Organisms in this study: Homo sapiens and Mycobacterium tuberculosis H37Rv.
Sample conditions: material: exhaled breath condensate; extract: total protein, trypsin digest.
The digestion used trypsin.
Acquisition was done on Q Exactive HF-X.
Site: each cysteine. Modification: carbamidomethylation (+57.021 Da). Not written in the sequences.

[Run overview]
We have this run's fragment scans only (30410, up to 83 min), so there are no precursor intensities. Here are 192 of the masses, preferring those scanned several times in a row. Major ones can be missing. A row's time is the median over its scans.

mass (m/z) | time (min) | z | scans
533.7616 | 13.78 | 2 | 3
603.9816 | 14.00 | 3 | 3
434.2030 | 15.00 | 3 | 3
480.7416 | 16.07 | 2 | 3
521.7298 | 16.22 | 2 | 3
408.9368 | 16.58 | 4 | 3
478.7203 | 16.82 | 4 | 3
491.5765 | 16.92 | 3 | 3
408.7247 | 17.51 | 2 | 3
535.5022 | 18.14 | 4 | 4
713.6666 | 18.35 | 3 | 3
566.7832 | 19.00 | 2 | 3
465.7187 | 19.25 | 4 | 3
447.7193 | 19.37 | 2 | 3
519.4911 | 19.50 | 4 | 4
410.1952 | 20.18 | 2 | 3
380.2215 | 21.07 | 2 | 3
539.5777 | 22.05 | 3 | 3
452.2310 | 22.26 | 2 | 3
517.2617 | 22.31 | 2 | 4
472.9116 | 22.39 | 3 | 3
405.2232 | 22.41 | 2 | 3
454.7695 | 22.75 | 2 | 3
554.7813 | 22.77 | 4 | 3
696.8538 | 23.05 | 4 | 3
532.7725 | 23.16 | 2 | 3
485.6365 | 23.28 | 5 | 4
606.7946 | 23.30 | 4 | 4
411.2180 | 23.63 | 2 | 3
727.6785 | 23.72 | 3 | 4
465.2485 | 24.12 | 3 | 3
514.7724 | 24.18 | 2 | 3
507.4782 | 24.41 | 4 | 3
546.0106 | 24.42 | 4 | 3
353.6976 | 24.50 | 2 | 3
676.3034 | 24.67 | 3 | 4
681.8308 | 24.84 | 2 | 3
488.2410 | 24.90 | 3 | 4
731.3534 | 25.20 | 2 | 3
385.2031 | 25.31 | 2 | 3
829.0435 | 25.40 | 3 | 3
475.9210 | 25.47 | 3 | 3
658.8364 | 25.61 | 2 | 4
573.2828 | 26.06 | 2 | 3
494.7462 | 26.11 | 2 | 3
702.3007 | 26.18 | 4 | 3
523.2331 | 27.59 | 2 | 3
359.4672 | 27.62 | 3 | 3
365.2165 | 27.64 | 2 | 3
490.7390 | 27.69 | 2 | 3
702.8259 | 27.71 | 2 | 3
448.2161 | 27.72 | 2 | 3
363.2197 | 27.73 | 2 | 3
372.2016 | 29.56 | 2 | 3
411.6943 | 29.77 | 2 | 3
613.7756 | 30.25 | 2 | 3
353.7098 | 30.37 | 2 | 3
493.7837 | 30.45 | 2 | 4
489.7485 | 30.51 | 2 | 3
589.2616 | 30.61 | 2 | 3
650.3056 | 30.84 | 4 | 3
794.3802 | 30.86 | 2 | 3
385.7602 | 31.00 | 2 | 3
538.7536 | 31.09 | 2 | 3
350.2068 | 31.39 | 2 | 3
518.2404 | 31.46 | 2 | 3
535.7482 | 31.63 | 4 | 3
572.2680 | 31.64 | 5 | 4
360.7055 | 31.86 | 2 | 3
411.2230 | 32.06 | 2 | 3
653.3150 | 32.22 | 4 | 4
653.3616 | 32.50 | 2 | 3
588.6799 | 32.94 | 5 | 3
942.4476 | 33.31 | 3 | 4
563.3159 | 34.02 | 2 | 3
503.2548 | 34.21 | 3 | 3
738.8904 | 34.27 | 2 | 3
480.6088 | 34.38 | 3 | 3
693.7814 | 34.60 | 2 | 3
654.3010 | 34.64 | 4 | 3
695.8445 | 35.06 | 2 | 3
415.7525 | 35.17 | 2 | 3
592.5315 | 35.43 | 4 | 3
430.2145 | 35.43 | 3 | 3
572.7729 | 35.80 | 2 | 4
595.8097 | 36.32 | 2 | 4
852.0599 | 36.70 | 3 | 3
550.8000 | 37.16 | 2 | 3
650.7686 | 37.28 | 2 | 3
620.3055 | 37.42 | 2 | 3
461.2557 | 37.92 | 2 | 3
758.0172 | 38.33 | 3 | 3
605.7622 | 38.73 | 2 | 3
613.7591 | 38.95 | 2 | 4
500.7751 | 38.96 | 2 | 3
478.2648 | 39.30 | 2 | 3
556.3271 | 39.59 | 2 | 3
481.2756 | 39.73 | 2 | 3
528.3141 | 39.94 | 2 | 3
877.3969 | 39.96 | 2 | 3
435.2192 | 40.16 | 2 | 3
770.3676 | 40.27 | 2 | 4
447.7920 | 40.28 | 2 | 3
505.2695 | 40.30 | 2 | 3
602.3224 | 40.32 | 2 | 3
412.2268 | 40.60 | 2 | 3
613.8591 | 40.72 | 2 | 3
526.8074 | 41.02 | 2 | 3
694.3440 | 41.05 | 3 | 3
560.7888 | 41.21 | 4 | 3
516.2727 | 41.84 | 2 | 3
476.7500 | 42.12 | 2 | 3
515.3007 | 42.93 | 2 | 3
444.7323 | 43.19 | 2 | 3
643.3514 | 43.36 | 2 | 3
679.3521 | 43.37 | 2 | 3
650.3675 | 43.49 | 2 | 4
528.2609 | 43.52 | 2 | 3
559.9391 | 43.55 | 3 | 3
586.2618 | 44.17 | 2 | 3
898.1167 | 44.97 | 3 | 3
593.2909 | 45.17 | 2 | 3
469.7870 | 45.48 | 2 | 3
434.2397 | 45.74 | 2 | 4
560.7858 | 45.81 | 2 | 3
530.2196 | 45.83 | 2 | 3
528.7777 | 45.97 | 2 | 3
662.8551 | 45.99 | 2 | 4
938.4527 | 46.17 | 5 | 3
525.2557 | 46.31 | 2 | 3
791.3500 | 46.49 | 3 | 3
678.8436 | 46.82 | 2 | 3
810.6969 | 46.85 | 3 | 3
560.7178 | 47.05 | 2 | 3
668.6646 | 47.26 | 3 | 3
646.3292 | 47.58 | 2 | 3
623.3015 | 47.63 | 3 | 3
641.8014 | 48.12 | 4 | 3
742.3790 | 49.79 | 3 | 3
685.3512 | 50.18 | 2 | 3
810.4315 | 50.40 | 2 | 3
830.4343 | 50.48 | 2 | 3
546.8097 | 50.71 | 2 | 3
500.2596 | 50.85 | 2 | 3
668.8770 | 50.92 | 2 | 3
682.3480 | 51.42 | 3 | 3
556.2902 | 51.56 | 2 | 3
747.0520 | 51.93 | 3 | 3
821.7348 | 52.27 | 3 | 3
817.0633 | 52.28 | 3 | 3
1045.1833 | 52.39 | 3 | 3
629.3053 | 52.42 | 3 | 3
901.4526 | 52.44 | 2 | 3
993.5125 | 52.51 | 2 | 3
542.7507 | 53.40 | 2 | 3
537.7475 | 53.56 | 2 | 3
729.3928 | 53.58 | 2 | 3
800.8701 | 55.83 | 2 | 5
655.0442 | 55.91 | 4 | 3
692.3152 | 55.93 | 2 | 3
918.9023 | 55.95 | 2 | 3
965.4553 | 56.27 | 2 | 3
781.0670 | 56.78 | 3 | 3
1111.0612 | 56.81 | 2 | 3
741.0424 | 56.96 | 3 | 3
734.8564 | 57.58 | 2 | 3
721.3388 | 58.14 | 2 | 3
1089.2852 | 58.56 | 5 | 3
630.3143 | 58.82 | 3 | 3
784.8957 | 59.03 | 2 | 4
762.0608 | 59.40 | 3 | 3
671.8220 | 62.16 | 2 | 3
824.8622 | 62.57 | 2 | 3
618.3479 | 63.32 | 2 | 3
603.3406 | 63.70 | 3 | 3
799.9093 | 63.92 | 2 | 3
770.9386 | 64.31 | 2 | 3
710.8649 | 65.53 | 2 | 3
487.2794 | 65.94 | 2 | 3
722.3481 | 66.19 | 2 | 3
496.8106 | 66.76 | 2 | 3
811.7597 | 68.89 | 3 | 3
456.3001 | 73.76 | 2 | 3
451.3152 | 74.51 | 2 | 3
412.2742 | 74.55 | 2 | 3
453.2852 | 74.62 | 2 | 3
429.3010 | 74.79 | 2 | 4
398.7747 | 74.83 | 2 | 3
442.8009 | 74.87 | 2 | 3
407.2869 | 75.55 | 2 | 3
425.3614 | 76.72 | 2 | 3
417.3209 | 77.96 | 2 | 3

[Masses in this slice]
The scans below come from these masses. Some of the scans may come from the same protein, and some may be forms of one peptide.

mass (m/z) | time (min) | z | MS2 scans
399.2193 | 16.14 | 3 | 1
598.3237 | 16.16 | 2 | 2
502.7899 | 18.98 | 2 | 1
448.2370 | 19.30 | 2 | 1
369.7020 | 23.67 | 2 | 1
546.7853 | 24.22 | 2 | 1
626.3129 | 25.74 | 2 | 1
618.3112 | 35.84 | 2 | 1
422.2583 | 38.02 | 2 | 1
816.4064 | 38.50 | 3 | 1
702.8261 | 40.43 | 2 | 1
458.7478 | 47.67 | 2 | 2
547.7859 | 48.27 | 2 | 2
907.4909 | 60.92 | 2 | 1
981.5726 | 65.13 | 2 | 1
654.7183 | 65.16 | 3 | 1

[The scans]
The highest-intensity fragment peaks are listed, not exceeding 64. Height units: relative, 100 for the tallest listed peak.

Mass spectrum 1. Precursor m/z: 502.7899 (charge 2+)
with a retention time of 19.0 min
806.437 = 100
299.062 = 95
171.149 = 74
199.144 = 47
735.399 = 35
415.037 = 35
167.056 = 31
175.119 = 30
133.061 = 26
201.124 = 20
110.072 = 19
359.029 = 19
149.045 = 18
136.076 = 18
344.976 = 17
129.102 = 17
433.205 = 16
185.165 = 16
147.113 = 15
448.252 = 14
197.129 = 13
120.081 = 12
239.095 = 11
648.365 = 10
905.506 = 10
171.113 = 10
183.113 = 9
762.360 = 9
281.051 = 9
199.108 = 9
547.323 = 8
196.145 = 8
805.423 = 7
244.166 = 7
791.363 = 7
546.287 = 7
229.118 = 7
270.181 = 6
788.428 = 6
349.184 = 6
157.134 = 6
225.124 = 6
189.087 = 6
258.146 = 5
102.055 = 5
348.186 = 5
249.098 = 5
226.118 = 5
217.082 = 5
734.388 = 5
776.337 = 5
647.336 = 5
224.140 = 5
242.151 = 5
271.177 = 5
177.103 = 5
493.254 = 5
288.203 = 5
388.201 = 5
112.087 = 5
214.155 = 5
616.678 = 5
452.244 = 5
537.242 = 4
Ions assigned:
imm. R-NH3: 112.087
a2: 171.149
y1: 175.119
b2: 199.144
internal-VAS: 258.146
b3: 270.181
y3: 349.184
y4: 448.252
y5: 547.323
y6: 648.365
y7: 735.399
y8-H2O: 788.428
y8: 806.437
y9: 905.506
Sequence: VVASTVVSSR (prob. 0.99)
Source protein: Probable phosphomannomutase PmmB (Phosphomannose mutase) (pmmB, O53360)

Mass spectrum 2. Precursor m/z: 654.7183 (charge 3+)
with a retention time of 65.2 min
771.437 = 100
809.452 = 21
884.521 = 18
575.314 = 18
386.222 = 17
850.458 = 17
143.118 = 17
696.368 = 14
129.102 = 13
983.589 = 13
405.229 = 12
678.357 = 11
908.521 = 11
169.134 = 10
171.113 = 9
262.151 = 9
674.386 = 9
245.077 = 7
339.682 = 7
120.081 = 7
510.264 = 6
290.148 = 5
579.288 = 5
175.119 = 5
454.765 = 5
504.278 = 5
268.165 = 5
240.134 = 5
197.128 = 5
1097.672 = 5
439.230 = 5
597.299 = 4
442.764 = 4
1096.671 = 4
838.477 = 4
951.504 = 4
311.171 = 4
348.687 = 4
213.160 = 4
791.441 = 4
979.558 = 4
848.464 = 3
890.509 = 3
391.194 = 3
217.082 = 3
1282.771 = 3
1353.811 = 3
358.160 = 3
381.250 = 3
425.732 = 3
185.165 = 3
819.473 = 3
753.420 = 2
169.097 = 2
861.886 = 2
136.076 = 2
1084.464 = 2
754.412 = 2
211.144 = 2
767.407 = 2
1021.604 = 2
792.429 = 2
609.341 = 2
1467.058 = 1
Ions assigned:
a2: 143.118
internal-PA: 169.097
internal-VP-CO: 169.134
b2: 171.113
y1: 175.119
internal-VL-CO: 185.165
internal-VP: 197.128
internal-LP: 211.144
internal-VL: 213.160
internal-ES: 217.082
internal-PAA: 240.134
y2: 262.151
b3: 268.165
internal-PAAA: 311.171
internal-LPVA: 381.250
y7++: 386.222
y3: 391.194
internal-PAAAQ: 439.230
y8++: 442.764
y4: 504.278
internal-PAAAQA: 510.264
y5: 575.314
b7: 609.341
y6: 674.386
y7-H2O: 753.420
y7-NH3: 754.412
b9: 767.407
y7: 771.437
b10-H2O: 848.464
y8: 884.521
b11: 979.558
y9: 983.589
y10: 1096.671
y10 isotope: 1097.672
y12: 1282.771
y13: 1353.811
Sequence: AVPAAAQASVLVLPVAIESR (prob. 0.99)
Source protein: Probable acyl-CoA dehydrogenase FadE6 (fadE6, P95228)

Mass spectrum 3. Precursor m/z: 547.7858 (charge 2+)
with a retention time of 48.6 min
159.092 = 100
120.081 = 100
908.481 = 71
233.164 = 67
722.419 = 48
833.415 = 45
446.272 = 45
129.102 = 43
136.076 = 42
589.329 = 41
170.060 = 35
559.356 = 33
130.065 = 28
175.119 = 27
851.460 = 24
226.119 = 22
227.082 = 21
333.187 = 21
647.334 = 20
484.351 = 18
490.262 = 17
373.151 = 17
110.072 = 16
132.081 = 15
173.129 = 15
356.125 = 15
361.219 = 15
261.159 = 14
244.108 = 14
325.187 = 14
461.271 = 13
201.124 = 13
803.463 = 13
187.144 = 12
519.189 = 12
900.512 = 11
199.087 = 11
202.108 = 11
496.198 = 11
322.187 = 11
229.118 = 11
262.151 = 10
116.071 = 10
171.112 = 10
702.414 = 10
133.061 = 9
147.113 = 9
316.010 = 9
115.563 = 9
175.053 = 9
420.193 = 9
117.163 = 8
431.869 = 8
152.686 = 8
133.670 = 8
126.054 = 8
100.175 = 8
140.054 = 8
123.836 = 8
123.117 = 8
Ions assigned:
imm. Y: 136.076
imm. W: 159.092
y1: 175.119
b2: 244.108
y2: 262.151
y3: 333.187
b3: 373.151
y4: 446.272
y5: 559.356
y6: 722.419
b7: 833.415
y7: 851.460
y8: 908.481
Sequence: WGEYLLASR (prob. 0.99)
Source protein: Probable acyl-CoA dehydrogenase FadE6 (fadE6, P95228)

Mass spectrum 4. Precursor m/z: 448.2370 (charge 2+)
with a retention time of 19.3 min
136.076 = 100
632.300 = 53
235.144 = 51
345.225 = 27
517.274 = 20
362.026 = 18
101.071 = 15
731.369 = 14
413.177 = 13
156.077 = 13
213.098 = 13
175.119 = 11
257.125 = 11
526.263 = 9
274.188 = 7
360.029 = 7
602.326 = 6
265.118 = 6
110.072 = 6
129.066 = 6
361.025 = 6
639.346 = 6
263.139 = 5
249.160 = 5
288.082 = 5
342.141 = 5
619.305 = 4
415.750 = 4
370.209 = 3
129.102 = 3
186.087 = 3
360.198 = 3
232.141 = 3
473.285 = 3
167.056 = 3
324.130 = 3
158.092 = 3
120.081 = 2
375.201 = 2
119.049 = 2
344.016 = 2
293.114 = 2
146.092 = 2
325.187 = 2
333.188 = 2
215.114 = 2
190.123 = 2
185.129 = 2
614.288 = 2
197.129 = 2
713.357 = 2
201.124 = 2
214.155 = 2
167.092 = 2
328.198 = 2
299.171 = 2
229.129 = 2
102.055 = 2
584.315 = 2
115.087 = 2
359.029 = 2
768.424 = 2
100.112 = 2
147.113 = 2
Ions assigned:
a2: 101.071
imm. E: 102.055
imm. H: 110.072
b2: 129.066
y1: 156.077
y2: 213.098
a3: 229.129
b3: 257.125
internal-GQL: 299.171
y3-H2O: 324.130
y3: 342.141
b4: 370.209
y7-H2O++: 375.201
y4: 413.177
y5: 526.263
y6: 639.346
Sequence: AGQLIAEGH (prob. 0.99)
Source protein: Probable acyl-CoA dehydrogenase FadE6 (fadE6, P95228)

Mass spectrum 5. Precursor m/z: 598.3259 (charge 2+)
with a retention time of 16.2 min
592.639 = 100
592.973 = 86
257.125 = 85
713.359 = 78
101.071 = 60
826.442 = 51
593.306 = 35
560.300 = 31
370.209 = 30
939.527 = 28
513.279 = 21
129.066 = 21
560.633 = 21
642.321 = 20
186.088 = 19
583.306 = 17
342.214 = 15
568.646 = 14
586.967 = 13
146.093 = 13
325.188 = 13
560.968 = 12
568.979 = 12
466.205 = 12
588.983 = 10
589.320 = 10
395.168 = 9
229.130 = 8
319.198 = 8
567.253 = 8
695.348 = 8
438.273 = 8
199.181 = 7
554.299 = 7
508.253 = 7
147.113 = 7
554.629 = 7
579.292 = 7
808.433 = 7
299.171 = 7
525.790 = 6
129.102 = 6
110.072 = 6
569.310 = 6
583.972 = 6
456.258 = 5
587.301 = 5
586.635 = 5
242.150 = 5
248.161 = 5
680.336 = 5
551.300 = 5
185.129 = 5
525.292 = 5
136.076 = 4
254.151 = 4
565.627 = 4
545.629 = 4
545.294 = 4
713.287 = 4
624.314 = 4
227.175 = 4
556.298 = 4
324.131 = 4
Against scan 4, this peptide measures about 300.18 Da heavier. The peaks in common include scan 4's b2, b3 and b4. Moved by the same mass: that scan's y1 to 456.258 (y4 here), y2 to 513.279 (y5 here), y3 to 642.321 (y6 here), y4 to 713.359 (y7 here), y5 to 826.442 (y8 here).
Ions assigned:
a2: 101.071
imm. H: 110.072
b2: 129.066
y1-H2O: 129.102
y1: 147.113
internal-IA: 185.129
internal-GQ: 186.088
internal-LI-CO: 199.181
internal-LI: 227.175
a3: 229.130
internal-QL: 242.150
y2: 248.161
b3: 257.125
internal-GQL: 299.171
y3: 319.198
internal-EGH: 324.131
a4: 342.214
b4: 370.209
internal-AEGH: 395.168
y4: 456.258
y5: 513.279
y10-H2O++: 525.292
y11-NH3++: 554.299
precursor-H2O++: 589.320
y6-H2O: 624.314
y6: 642.321
y7-H2O: 695.348
y7: 713.359
y8-H2O: 808.433
y8: 826.442
y9: 939.527
Sequence: AGQLIAEGHATK (prob. 0.99)
Source protein: Probable acyl-CoA dehydrogenase FadE6 (fadE6, P95228)

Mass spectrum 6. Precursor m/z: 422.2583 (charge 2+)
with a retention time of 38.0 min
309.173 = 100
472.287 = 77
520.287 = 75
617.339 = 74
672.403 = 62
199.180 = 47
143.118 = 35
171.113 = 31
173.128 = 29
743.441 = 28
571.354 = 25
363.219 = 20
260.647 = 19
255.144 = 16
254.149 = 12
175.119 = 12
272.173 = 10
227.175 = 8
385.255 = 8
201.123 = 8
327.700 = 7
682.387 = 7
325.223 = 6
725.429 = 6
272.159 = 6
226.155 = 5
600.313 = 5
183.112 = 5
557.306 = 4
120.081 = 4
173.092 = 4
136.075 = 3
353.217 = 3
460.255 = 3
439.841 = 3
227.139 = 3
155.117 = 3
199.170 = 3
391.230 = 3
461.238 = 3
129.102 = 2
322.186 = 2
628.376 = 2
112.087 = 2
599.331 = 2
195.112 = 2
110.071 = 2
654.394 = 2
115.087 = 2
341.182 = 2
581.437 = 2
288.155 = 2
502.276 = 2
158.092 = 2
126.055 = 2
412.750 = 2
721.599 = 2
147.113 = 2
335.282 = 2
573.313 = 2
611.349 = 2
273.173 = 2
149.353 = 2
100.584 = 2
Ions assigned:
imm. R-NH3: 112.087
a2: 143.118
y1-NH3: 158.092
b2: 171.113
internal-AT: 173.092
internal-TV-CO: 173.128
y1: 175.119
internal-TV-H2O: 183.112
internal-TV: 201.123
b3-H2O: 254.149
y2-NH3: 255.144
b3: 272.159
y2: 272.173
internal-TVS: 288.155
y6-H2O++: 327.700
b4-H2O: 353.217
y7-H2O++: 363.219
y3: 385.255
precursor-H2O++: 412.750
y4: 472.287
y6-H2O: 654.394
y6: 672.403
y7-H2O: 725.429
y7: 743.441
Sequence: VATVSLPR at M+1 (prob. 0.90)
Source protein: Trypsin (P00761, Sus scrofa), a common contaminant

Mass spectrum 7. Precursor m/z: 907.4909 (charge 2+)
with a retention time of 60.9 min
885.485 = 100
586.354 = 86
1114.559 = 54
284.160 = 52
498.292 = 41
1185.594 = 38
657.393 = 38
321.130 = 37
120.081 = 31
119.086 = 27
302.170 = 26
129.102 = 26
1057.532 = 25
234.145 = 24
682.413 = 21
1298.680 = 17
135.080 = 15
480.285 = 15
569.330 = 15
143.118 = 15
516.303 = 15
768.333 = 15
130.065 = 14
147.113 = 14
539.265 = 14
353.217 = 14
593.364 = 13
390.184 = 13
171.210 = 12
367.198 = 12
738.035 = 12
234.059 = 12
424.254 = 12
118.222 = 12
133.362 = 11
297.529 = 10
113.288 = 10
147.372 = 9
Ions assigned:
y1-H2O: 129.102
y1: 147.113
y2: 234.145
b3-H2O: 284.160
b3: 302.170
internal-PAAI: 353.217
b5-H2O: 498.292
b5: 516.303
internal-PMAPAA: 539.265
y6-NH3: 569.330
y6: 586.354
y7: 657.393
b7-H2O: 682.413
y9: 885.485
y11: 1057.532
y12: 1114.559
y13: 1185.594
y14: 1298.680
Sequence: STLLTLAGGDPMAPAAISK (prob. 0.99)
Source protein: Probable acyl-CoA dehydrogenase FadE6 (fadE6, P95228)

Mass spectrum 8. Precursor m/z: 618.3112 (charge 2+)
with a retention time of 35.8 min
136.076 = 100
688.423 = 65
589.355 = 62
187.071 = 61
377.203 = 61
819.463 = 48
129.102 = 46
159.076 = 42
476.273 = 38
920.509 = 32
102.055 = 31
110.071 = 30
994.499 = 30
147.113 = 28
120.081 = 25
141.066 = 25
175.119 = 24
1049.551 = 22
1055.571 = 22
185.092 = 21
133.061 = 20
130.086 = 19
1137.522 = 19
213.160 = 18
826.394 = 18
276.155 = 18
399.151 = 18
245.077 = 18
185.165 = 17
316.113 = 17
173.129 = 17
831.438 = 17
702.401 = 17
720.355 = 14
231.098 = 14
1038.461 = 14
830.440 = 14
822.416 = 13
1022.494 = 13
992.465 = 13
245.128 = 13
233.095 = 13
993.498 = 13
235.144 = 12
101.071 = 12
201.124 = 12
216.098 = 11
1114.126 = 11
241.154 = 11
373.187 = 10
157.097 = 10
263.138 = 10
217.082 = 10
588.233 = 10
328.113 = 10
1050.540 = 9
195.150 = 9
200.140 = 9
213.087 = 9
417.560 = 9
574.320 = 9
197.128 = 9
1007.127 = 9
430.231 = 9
Ions assigned:
imm. E: 102.055
y1-H2O: 129.102
y1-NH3: 130.086
y1: 147.113
a2: 159.076
b2: 187.071
y2: 276.155
b3: 316.113
y3: 377.203
b4-H2O: 399.151
y4: 476.273
y5: 589.355
y6: 688.423
y7: 819.463
y8: 920.509
y9: 1049.551
Sequence: ADETMVLVTEK (prob. 0.99)
Source protein: Conserved protein (Rv2314c, P71898)

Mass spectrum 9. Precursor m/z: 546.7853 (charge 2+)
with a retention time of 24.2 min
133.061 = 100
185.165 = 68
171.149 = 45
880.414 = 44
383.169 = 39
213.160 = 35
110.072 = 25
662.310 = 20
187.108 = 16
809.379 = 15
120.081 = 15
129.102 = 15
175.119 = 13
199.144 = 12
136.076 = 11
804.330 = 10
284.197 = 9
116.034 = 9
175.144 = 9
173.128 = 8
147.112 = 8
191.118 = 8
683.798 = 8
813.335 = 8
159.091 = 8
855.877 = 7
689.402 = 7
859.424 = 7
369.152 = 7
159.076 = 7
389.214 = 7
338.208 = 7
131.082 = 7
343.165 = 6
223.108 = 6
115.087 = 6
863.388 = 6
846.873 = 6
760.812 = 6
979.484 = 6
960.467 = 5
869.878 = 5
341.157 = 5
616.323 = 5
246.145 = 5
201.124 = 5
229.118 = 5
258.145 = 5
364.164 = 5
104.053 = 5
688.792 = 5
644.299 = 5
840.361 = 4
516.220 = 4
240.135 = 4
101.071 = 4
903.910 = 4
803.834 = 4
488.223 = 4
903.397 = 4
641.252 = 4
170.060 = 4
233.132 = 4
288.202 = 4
Ions assigned:
imm. Q: 101.071
imm. F: 120.081
y1-H2O: 129.102
y1: 147.112
a2: 185.165
b2: 213.160
y2-NH3: 258.145
b3: 284.197
y3: 389.214
y6-H2O: 644.299
y6: 662.310
y7: 809.379
y8-NH3: 863.388
y8: 880.414
y9: 979.484
Sequence: IVAFGTDNQK (prob. 0.99)
Source protein: Probable acyl-CoA dehydrogenase FadE6 (fadE6, P95228)

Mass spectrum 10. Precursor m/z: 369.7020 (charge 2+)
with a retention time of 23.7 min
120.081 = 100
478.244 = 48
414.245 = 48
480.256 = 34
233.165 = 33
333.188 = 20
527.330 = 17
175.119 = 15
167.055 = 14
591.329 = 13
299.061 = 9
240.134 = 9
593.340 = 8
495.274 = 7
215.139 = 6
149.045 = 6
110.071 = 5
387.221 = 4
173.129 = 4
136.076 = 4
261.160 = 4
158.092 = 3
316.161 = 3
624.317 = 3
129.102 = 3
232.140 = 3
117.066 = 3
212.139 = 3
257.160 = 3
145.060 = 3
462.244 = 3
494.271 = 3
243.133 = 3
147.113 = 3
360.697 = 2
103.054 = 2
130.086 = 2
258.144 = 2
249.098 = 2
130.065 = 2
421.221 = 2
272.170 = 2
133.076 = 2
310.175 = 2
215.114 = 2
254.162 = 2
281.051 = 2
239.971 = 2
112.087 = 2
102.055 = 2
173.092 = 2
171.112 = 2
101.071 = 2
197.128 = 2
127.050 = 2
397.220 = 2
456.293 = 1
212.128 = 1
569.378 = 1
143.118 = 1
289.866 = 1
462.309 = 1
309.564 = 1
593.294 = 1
Ions assigned:
imm. R-NH3: 112.087
a2: 117.066
imm. F: 120.081
b2-H2O: 127.050
b2: 145.060
y1-NH3: 158.092
y1: 175.119
y2-NH3: 215.114
y2: 232.140
internal-LF-CO: 233.165
b3-H2O: 240.134
b3: 258.144
internal-LF: 261.160
y3-NH3: 316.161
y3: 333.188
y4-H2O: 462.244
y4: 480.256
y5: 593.340
Sequence: GSLFTGR at M+1 (prob. 0.98)
Source protein: Probable sulfatase (atsG, Q6MX51)

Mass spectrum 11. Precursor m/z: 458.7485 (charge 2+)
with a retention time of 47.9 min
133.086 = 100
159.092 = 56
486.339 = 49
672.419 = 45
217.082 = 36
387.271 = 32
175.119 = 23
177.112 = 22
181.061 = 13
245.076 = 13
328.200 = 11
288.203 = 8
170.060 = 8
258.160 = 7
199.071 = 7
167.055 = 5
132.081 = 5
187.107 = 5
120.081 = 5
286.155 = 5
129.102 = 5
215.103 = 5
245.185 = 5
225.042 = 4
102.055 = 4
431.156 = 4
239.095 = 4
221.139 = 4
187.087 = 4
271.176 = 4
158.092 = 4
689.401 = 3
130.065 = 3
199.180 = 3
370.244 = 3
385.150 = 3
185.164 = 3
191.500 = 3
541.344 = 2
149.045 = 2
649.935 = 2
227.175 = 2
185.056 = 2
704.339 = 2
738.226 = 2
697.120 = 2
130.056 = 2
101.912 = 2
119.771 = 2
Ions assigned:
imm. E: 102.055
y1-NH3: 158.092
imm. W: 159.092
y1: 175.119
a2: 217.082
b2: 245.076
internal-WV-CO: 258.160
y2-NH3: 271.176
internal-WV: 286.155
y2: 288.203
y5-NH3++: 328.200
y3-NH3: 370.244
y3: 387.271
b3: 431.156
y4: 486.339
y5: 672.419
Sequence: DEWVVLR (prob. 0.99)
Source protein: Probable acyl-CoA dehydrogenase FadE6 (fadE6, P95228)

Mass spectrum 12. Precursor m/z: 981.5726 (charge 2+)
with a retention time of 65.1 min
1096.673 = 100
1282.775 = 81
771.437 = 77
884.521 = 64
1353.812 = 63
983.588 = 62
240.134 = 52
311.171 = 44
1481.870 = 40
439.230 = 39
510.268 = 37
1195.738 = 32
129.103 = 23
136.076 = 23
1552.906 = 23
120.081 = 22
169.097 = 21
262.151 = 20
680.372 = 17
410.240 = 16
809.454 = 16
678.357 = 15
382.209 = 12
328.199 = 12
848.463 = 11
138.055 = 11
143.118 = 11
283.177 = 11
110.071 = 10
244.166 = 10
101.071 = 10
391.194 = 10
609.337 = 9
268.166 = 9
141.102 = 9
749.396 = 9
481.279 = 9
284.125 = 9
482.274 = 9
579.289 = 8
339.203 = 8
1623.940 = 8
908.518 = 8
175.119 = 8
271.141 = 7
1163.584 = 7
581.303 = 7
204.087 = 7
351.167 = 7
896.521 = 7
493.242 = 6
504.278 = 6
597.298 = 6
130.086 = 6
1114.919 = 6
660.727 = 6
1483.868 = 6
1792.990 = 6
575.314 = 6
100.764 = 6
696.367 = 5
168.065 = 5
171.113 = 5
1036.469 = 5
Same neutral mass as scan 2, at another charge and at about the same time. The peaks in common include that scan's y4, y5, y7, y8, y9, y10, y12 and y13.
Ions assigned:
imm. Q: 101.071
internal-PA-CO: 141.102
a2: 143.118
internal-PA: 169.097
b2: 171.113
y1: 175.119
internal-PAA: 240.134
y2: 262.151
b3: 268.166
internal-AAQ: 271.141
internal-PAAA: 311.171
b4: 339.203
y3: 391.194
b5: 410.240
internal-PAAAQ: 439.230
b6: 481.279
y4: 504.278
internal-PAAAQA: 510.268
y5: 575.314
b7: 609.337
b8: 680.372
b9-H2O: 749.396
y7: 771.437
b10-H2O: 848.463
y8: 884.521
y18++: 896.521
y9: 983.588
y10: 1096.673
y11: 1195.738
y12: 1282.775
y13: 1353.812
y14: 1481.870
y15: 1552.906
y16: 1623.940
Sequence: AVPAAAQASVLVLPVAIESR (prob. 0.99)
Source protein: Probable acyl-CoA dehydrogenase FadE6 (fadE6, P95228)

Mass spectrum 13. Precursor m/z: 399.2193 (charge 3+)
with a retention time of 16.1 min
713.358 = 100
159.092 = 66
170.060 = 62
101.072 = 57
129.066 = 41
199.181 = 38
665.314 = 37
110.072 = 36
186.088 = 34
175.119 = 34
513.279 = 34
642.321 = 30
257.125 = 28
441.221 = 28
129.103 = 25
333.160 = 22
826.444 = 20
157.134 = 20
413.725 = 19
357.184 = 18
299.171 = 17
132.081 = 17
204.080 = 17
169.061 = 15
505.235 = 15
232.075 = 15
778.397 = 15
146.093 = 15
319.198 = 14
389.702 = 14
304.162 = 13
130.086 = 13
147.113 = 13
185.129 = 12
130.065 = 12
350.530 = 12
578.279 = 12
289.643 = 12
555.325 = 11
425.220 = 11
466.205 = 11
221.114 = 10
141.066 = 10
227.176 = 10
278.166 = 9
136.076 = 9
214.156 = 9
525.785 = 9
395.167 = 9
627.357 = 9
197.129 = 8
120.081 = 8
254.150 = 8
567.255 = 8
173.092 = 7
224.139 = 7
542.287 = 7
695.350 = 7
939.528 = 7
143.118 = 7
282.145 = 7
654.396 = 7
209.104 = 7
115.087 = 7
The same neutral mass as scan 5, in a different charge state and at about the same time. Shared peaks include that scan's b3, y1, y3, y5, y6, y7, y8 and y9.
Ions assigned:
a2: 101.072
imm. H: 110.072
b2: 129.066
y1-H2O: 129.103
y1-NH3: 130.086
y1: 147.113
b3: 257.125
internal-GQL: 299.171
y3: 319.198
y7++: 357.184
internal-AEGH: 395.167
y8++: 413.725
y5: 513.279
y10-NH3++: 525.785
y6: 642.321
y7-H2O: 695.350
y7: 713.358
y8: 826.444
y9: 939.528
Sequence: AGQLIAEGHATK (prob. 0.99)
Source protein: Probable acyl-CoA dehydrogenase FadE6 (fadE6, P95228)
Likely interfering peptide: WCALSHHER (3+, m/z 399.19): y1 175.119, y2 304.162, y3 441.221, y4 578.279, y5 665.314, y6 778.397

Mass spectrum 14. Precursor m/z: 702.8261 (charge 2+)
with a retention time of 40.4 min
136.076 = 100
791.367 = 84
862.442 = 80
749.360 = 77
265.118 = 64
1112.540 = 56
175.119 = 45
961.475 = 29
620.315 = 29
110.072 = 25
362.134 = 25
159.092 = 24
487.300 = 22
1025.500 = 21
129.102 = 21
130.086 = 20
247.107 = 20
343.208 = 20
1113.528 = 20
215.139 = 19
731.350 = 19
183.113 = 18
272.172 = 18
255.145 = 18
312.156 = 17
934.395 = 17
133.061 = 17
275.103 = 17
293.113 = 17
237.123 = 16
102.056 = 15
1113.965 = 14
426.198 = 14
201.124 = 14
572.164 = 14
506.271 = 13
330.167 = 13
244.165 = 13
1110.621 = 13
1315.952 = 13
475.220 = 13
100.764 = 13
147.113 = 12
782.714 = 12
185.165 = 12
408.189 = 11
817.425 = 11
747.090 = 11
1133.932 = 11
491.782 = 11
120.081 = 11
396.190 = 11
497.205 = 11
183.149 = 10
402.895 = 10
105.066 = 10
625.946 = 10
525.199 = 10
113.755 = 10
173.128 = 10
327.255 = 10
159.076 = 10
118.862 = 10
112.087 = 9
Ions assigned:
a1: 102.056
imm. R-NH3: 112.087
imm. Y: 136.076
y1: 175.119
y2-NH3: 255.145
a2: 265.118
y2: 272.172
b2-H2O: 275.103
b2: 293.113
y3: 343.208
b3-H2O: 362.134
y4: 506.271
b4-H2O: 525.199
y5: 620.315
y6-H2O: 731.350
y6: 749.360
y7: 862.442
y8: 1025.500
y9: 1112.540
Sequence: EYSYIENYAPR (prob. 0.99)
Source protein: Probable sulfatase (atsG, Q6MX51)

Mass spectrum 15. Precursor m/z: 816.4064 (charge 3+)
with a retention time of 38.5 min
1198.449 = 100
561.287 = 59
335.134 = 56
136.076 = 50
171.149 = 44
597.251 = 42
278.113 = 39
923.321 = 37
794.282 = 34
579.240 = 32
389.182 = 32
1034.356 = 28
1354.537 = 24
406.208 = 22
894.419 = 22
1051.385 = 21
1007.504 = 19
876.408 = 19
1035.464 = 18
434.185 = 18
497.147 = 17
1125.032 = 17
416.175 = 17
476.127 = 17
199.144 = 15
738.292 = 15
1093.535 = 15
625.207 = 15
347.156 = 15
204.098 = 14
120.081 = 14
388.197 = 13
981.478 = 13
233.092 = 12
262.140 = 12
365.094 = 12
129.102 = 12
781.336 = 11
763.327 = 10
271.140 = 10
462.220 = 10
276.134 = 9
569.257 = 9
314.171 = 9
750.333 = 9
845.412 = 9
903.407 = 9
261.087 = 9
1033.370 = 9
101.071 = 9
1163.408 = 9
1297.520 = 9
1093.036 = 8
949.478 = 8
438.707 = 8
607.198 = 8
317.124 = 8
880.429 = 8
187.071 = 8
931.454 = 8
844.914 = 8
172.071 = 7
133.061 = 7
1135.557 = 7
Ions assigned:
y1-H2O: 129.102
a2: 171.149
b2: 199.144
b3: 314.171
y5: 561.287
y15++: 844.914
y15++ isotope: 845.412
y16++: 880.429
y18-CH4SO++: 949.478
y18++: 981.478
y21-CH4SO++: 1093.036
y21-CH4SO++ isotope: 1093.535
y21++: 1125.032
Sequence: VVDTATTAGM[Oxidation]RPVDIDLDPSTEK (prob. 0.90)
Source protein: Probable acyl-CoA dehydrogenase FadE6 (fadE6, P95228)

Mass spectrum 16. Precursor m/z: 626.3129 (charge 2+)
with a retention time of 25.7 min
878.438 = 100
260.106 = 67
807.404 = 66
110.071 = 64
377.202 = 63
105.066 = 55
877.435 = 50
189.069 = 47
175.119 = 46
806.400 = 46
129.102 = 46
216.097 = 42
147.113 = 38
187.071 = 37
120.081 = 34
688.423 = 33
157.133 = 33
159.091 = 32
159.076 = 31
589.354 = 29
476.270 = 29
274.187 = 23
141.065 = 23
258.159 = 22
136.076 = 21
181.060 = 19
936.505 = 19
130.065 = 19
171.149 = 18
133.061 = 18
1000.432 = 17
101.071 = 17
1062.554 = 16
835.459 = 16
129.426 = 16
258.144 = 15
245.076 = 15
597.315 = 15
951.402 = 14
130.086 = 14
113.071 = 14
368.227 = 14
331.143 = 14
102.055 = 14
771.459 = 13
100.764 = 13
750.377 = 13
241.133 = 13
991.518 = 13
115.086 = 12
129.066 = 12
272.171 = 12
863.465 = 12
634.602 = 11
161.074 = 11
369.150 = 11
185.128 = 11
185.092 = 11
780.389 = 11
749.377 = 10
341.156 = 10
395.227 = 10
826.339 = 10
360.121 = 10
Relative to scan 8, the neutral mass is about 16.00 Da heavier. Shared peaks include that scan's b2, y1, y3, y4, y5 and y6. Moved by the same mass: scan 8's y7 to 835.459, y8 to 936.505.
Ions assigned:
imm. E: 102.055
y1-H2O: 129.102
y1-NH3: 130.086
y1: 147.113
a2: 159.076
b2: 187.071
y2-H2O: 258.144
y3: 377.202
y4: 476.270
y5: 589.354
y6: 688.423
y7-CH4SO: 771.459
y7: 835.459
y8: 936.505
Sequence: ADETM[Oxidation]VLVTEK (prob. 0.99)
Source protein: Conserved protein (Rv2314c, P71898)

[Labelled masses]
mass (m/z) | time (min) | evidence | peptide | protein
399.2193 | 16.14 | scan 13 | AGQLIAEGHATK | fadE6
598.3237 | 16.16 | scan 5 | AGQLIAEGHATK | fadE6
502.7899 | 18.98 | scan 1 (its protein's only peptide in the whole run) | VVASTVVSSR | pmmB (rests on one peptide)
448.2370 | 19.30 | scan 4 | AGQLIAEGH | fadE6
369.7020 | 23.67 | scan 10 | GSLFTGR at M+1 | atsG
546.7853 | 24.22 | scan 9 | IVAFGTDNQK | fadE6
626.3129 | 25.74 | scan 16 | ADETM[Oxidation]VLVTEK | Conserved protein (P71898)
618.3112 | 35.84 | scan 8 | ADETMVLVTEK | Conserved protein (P71898)
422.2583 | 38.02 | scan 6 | VATVSLPR at M+1 | Trypsin (P00761) of Sus scrofa, a contaminant
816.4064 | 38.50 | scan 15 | VVDTATTAGM[Oxidation]RPVDIDLDPSTEK | fadE6
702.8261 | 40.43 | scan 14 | EYSYIENYAPR | atsG
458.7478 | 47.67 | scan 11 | DEWVVLR | fadE6
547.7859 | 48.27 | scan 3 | WGEYLLASR | fadE6
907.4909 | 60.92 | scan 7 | STLLTLAGGDPMAPAAISK | fadE6
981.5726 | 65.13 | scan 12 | AVPAAAQASVLVLPVAIESR | fadE6
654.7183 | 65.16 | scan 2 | AVPAAAQASVLVLPVAIESR | fadE6

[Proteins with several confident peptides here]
- Scans 2, 3, 4, 5, 7, 9, 11, 12, 13 and 15: 8 peptides of Probable acyl-CoA dehydrogenase FadE6 (fadE6, P95228). These scans cover residues 142-168, 349-371, 445-454, 627-638, 644-662 and 696-704 of its 731 residues.
- Scans 10 and 14: 2 peptides of Probable sulfatase (atsG, Q6MX51). These scans cover residues 63-69 and 337-347 of its 465 residues.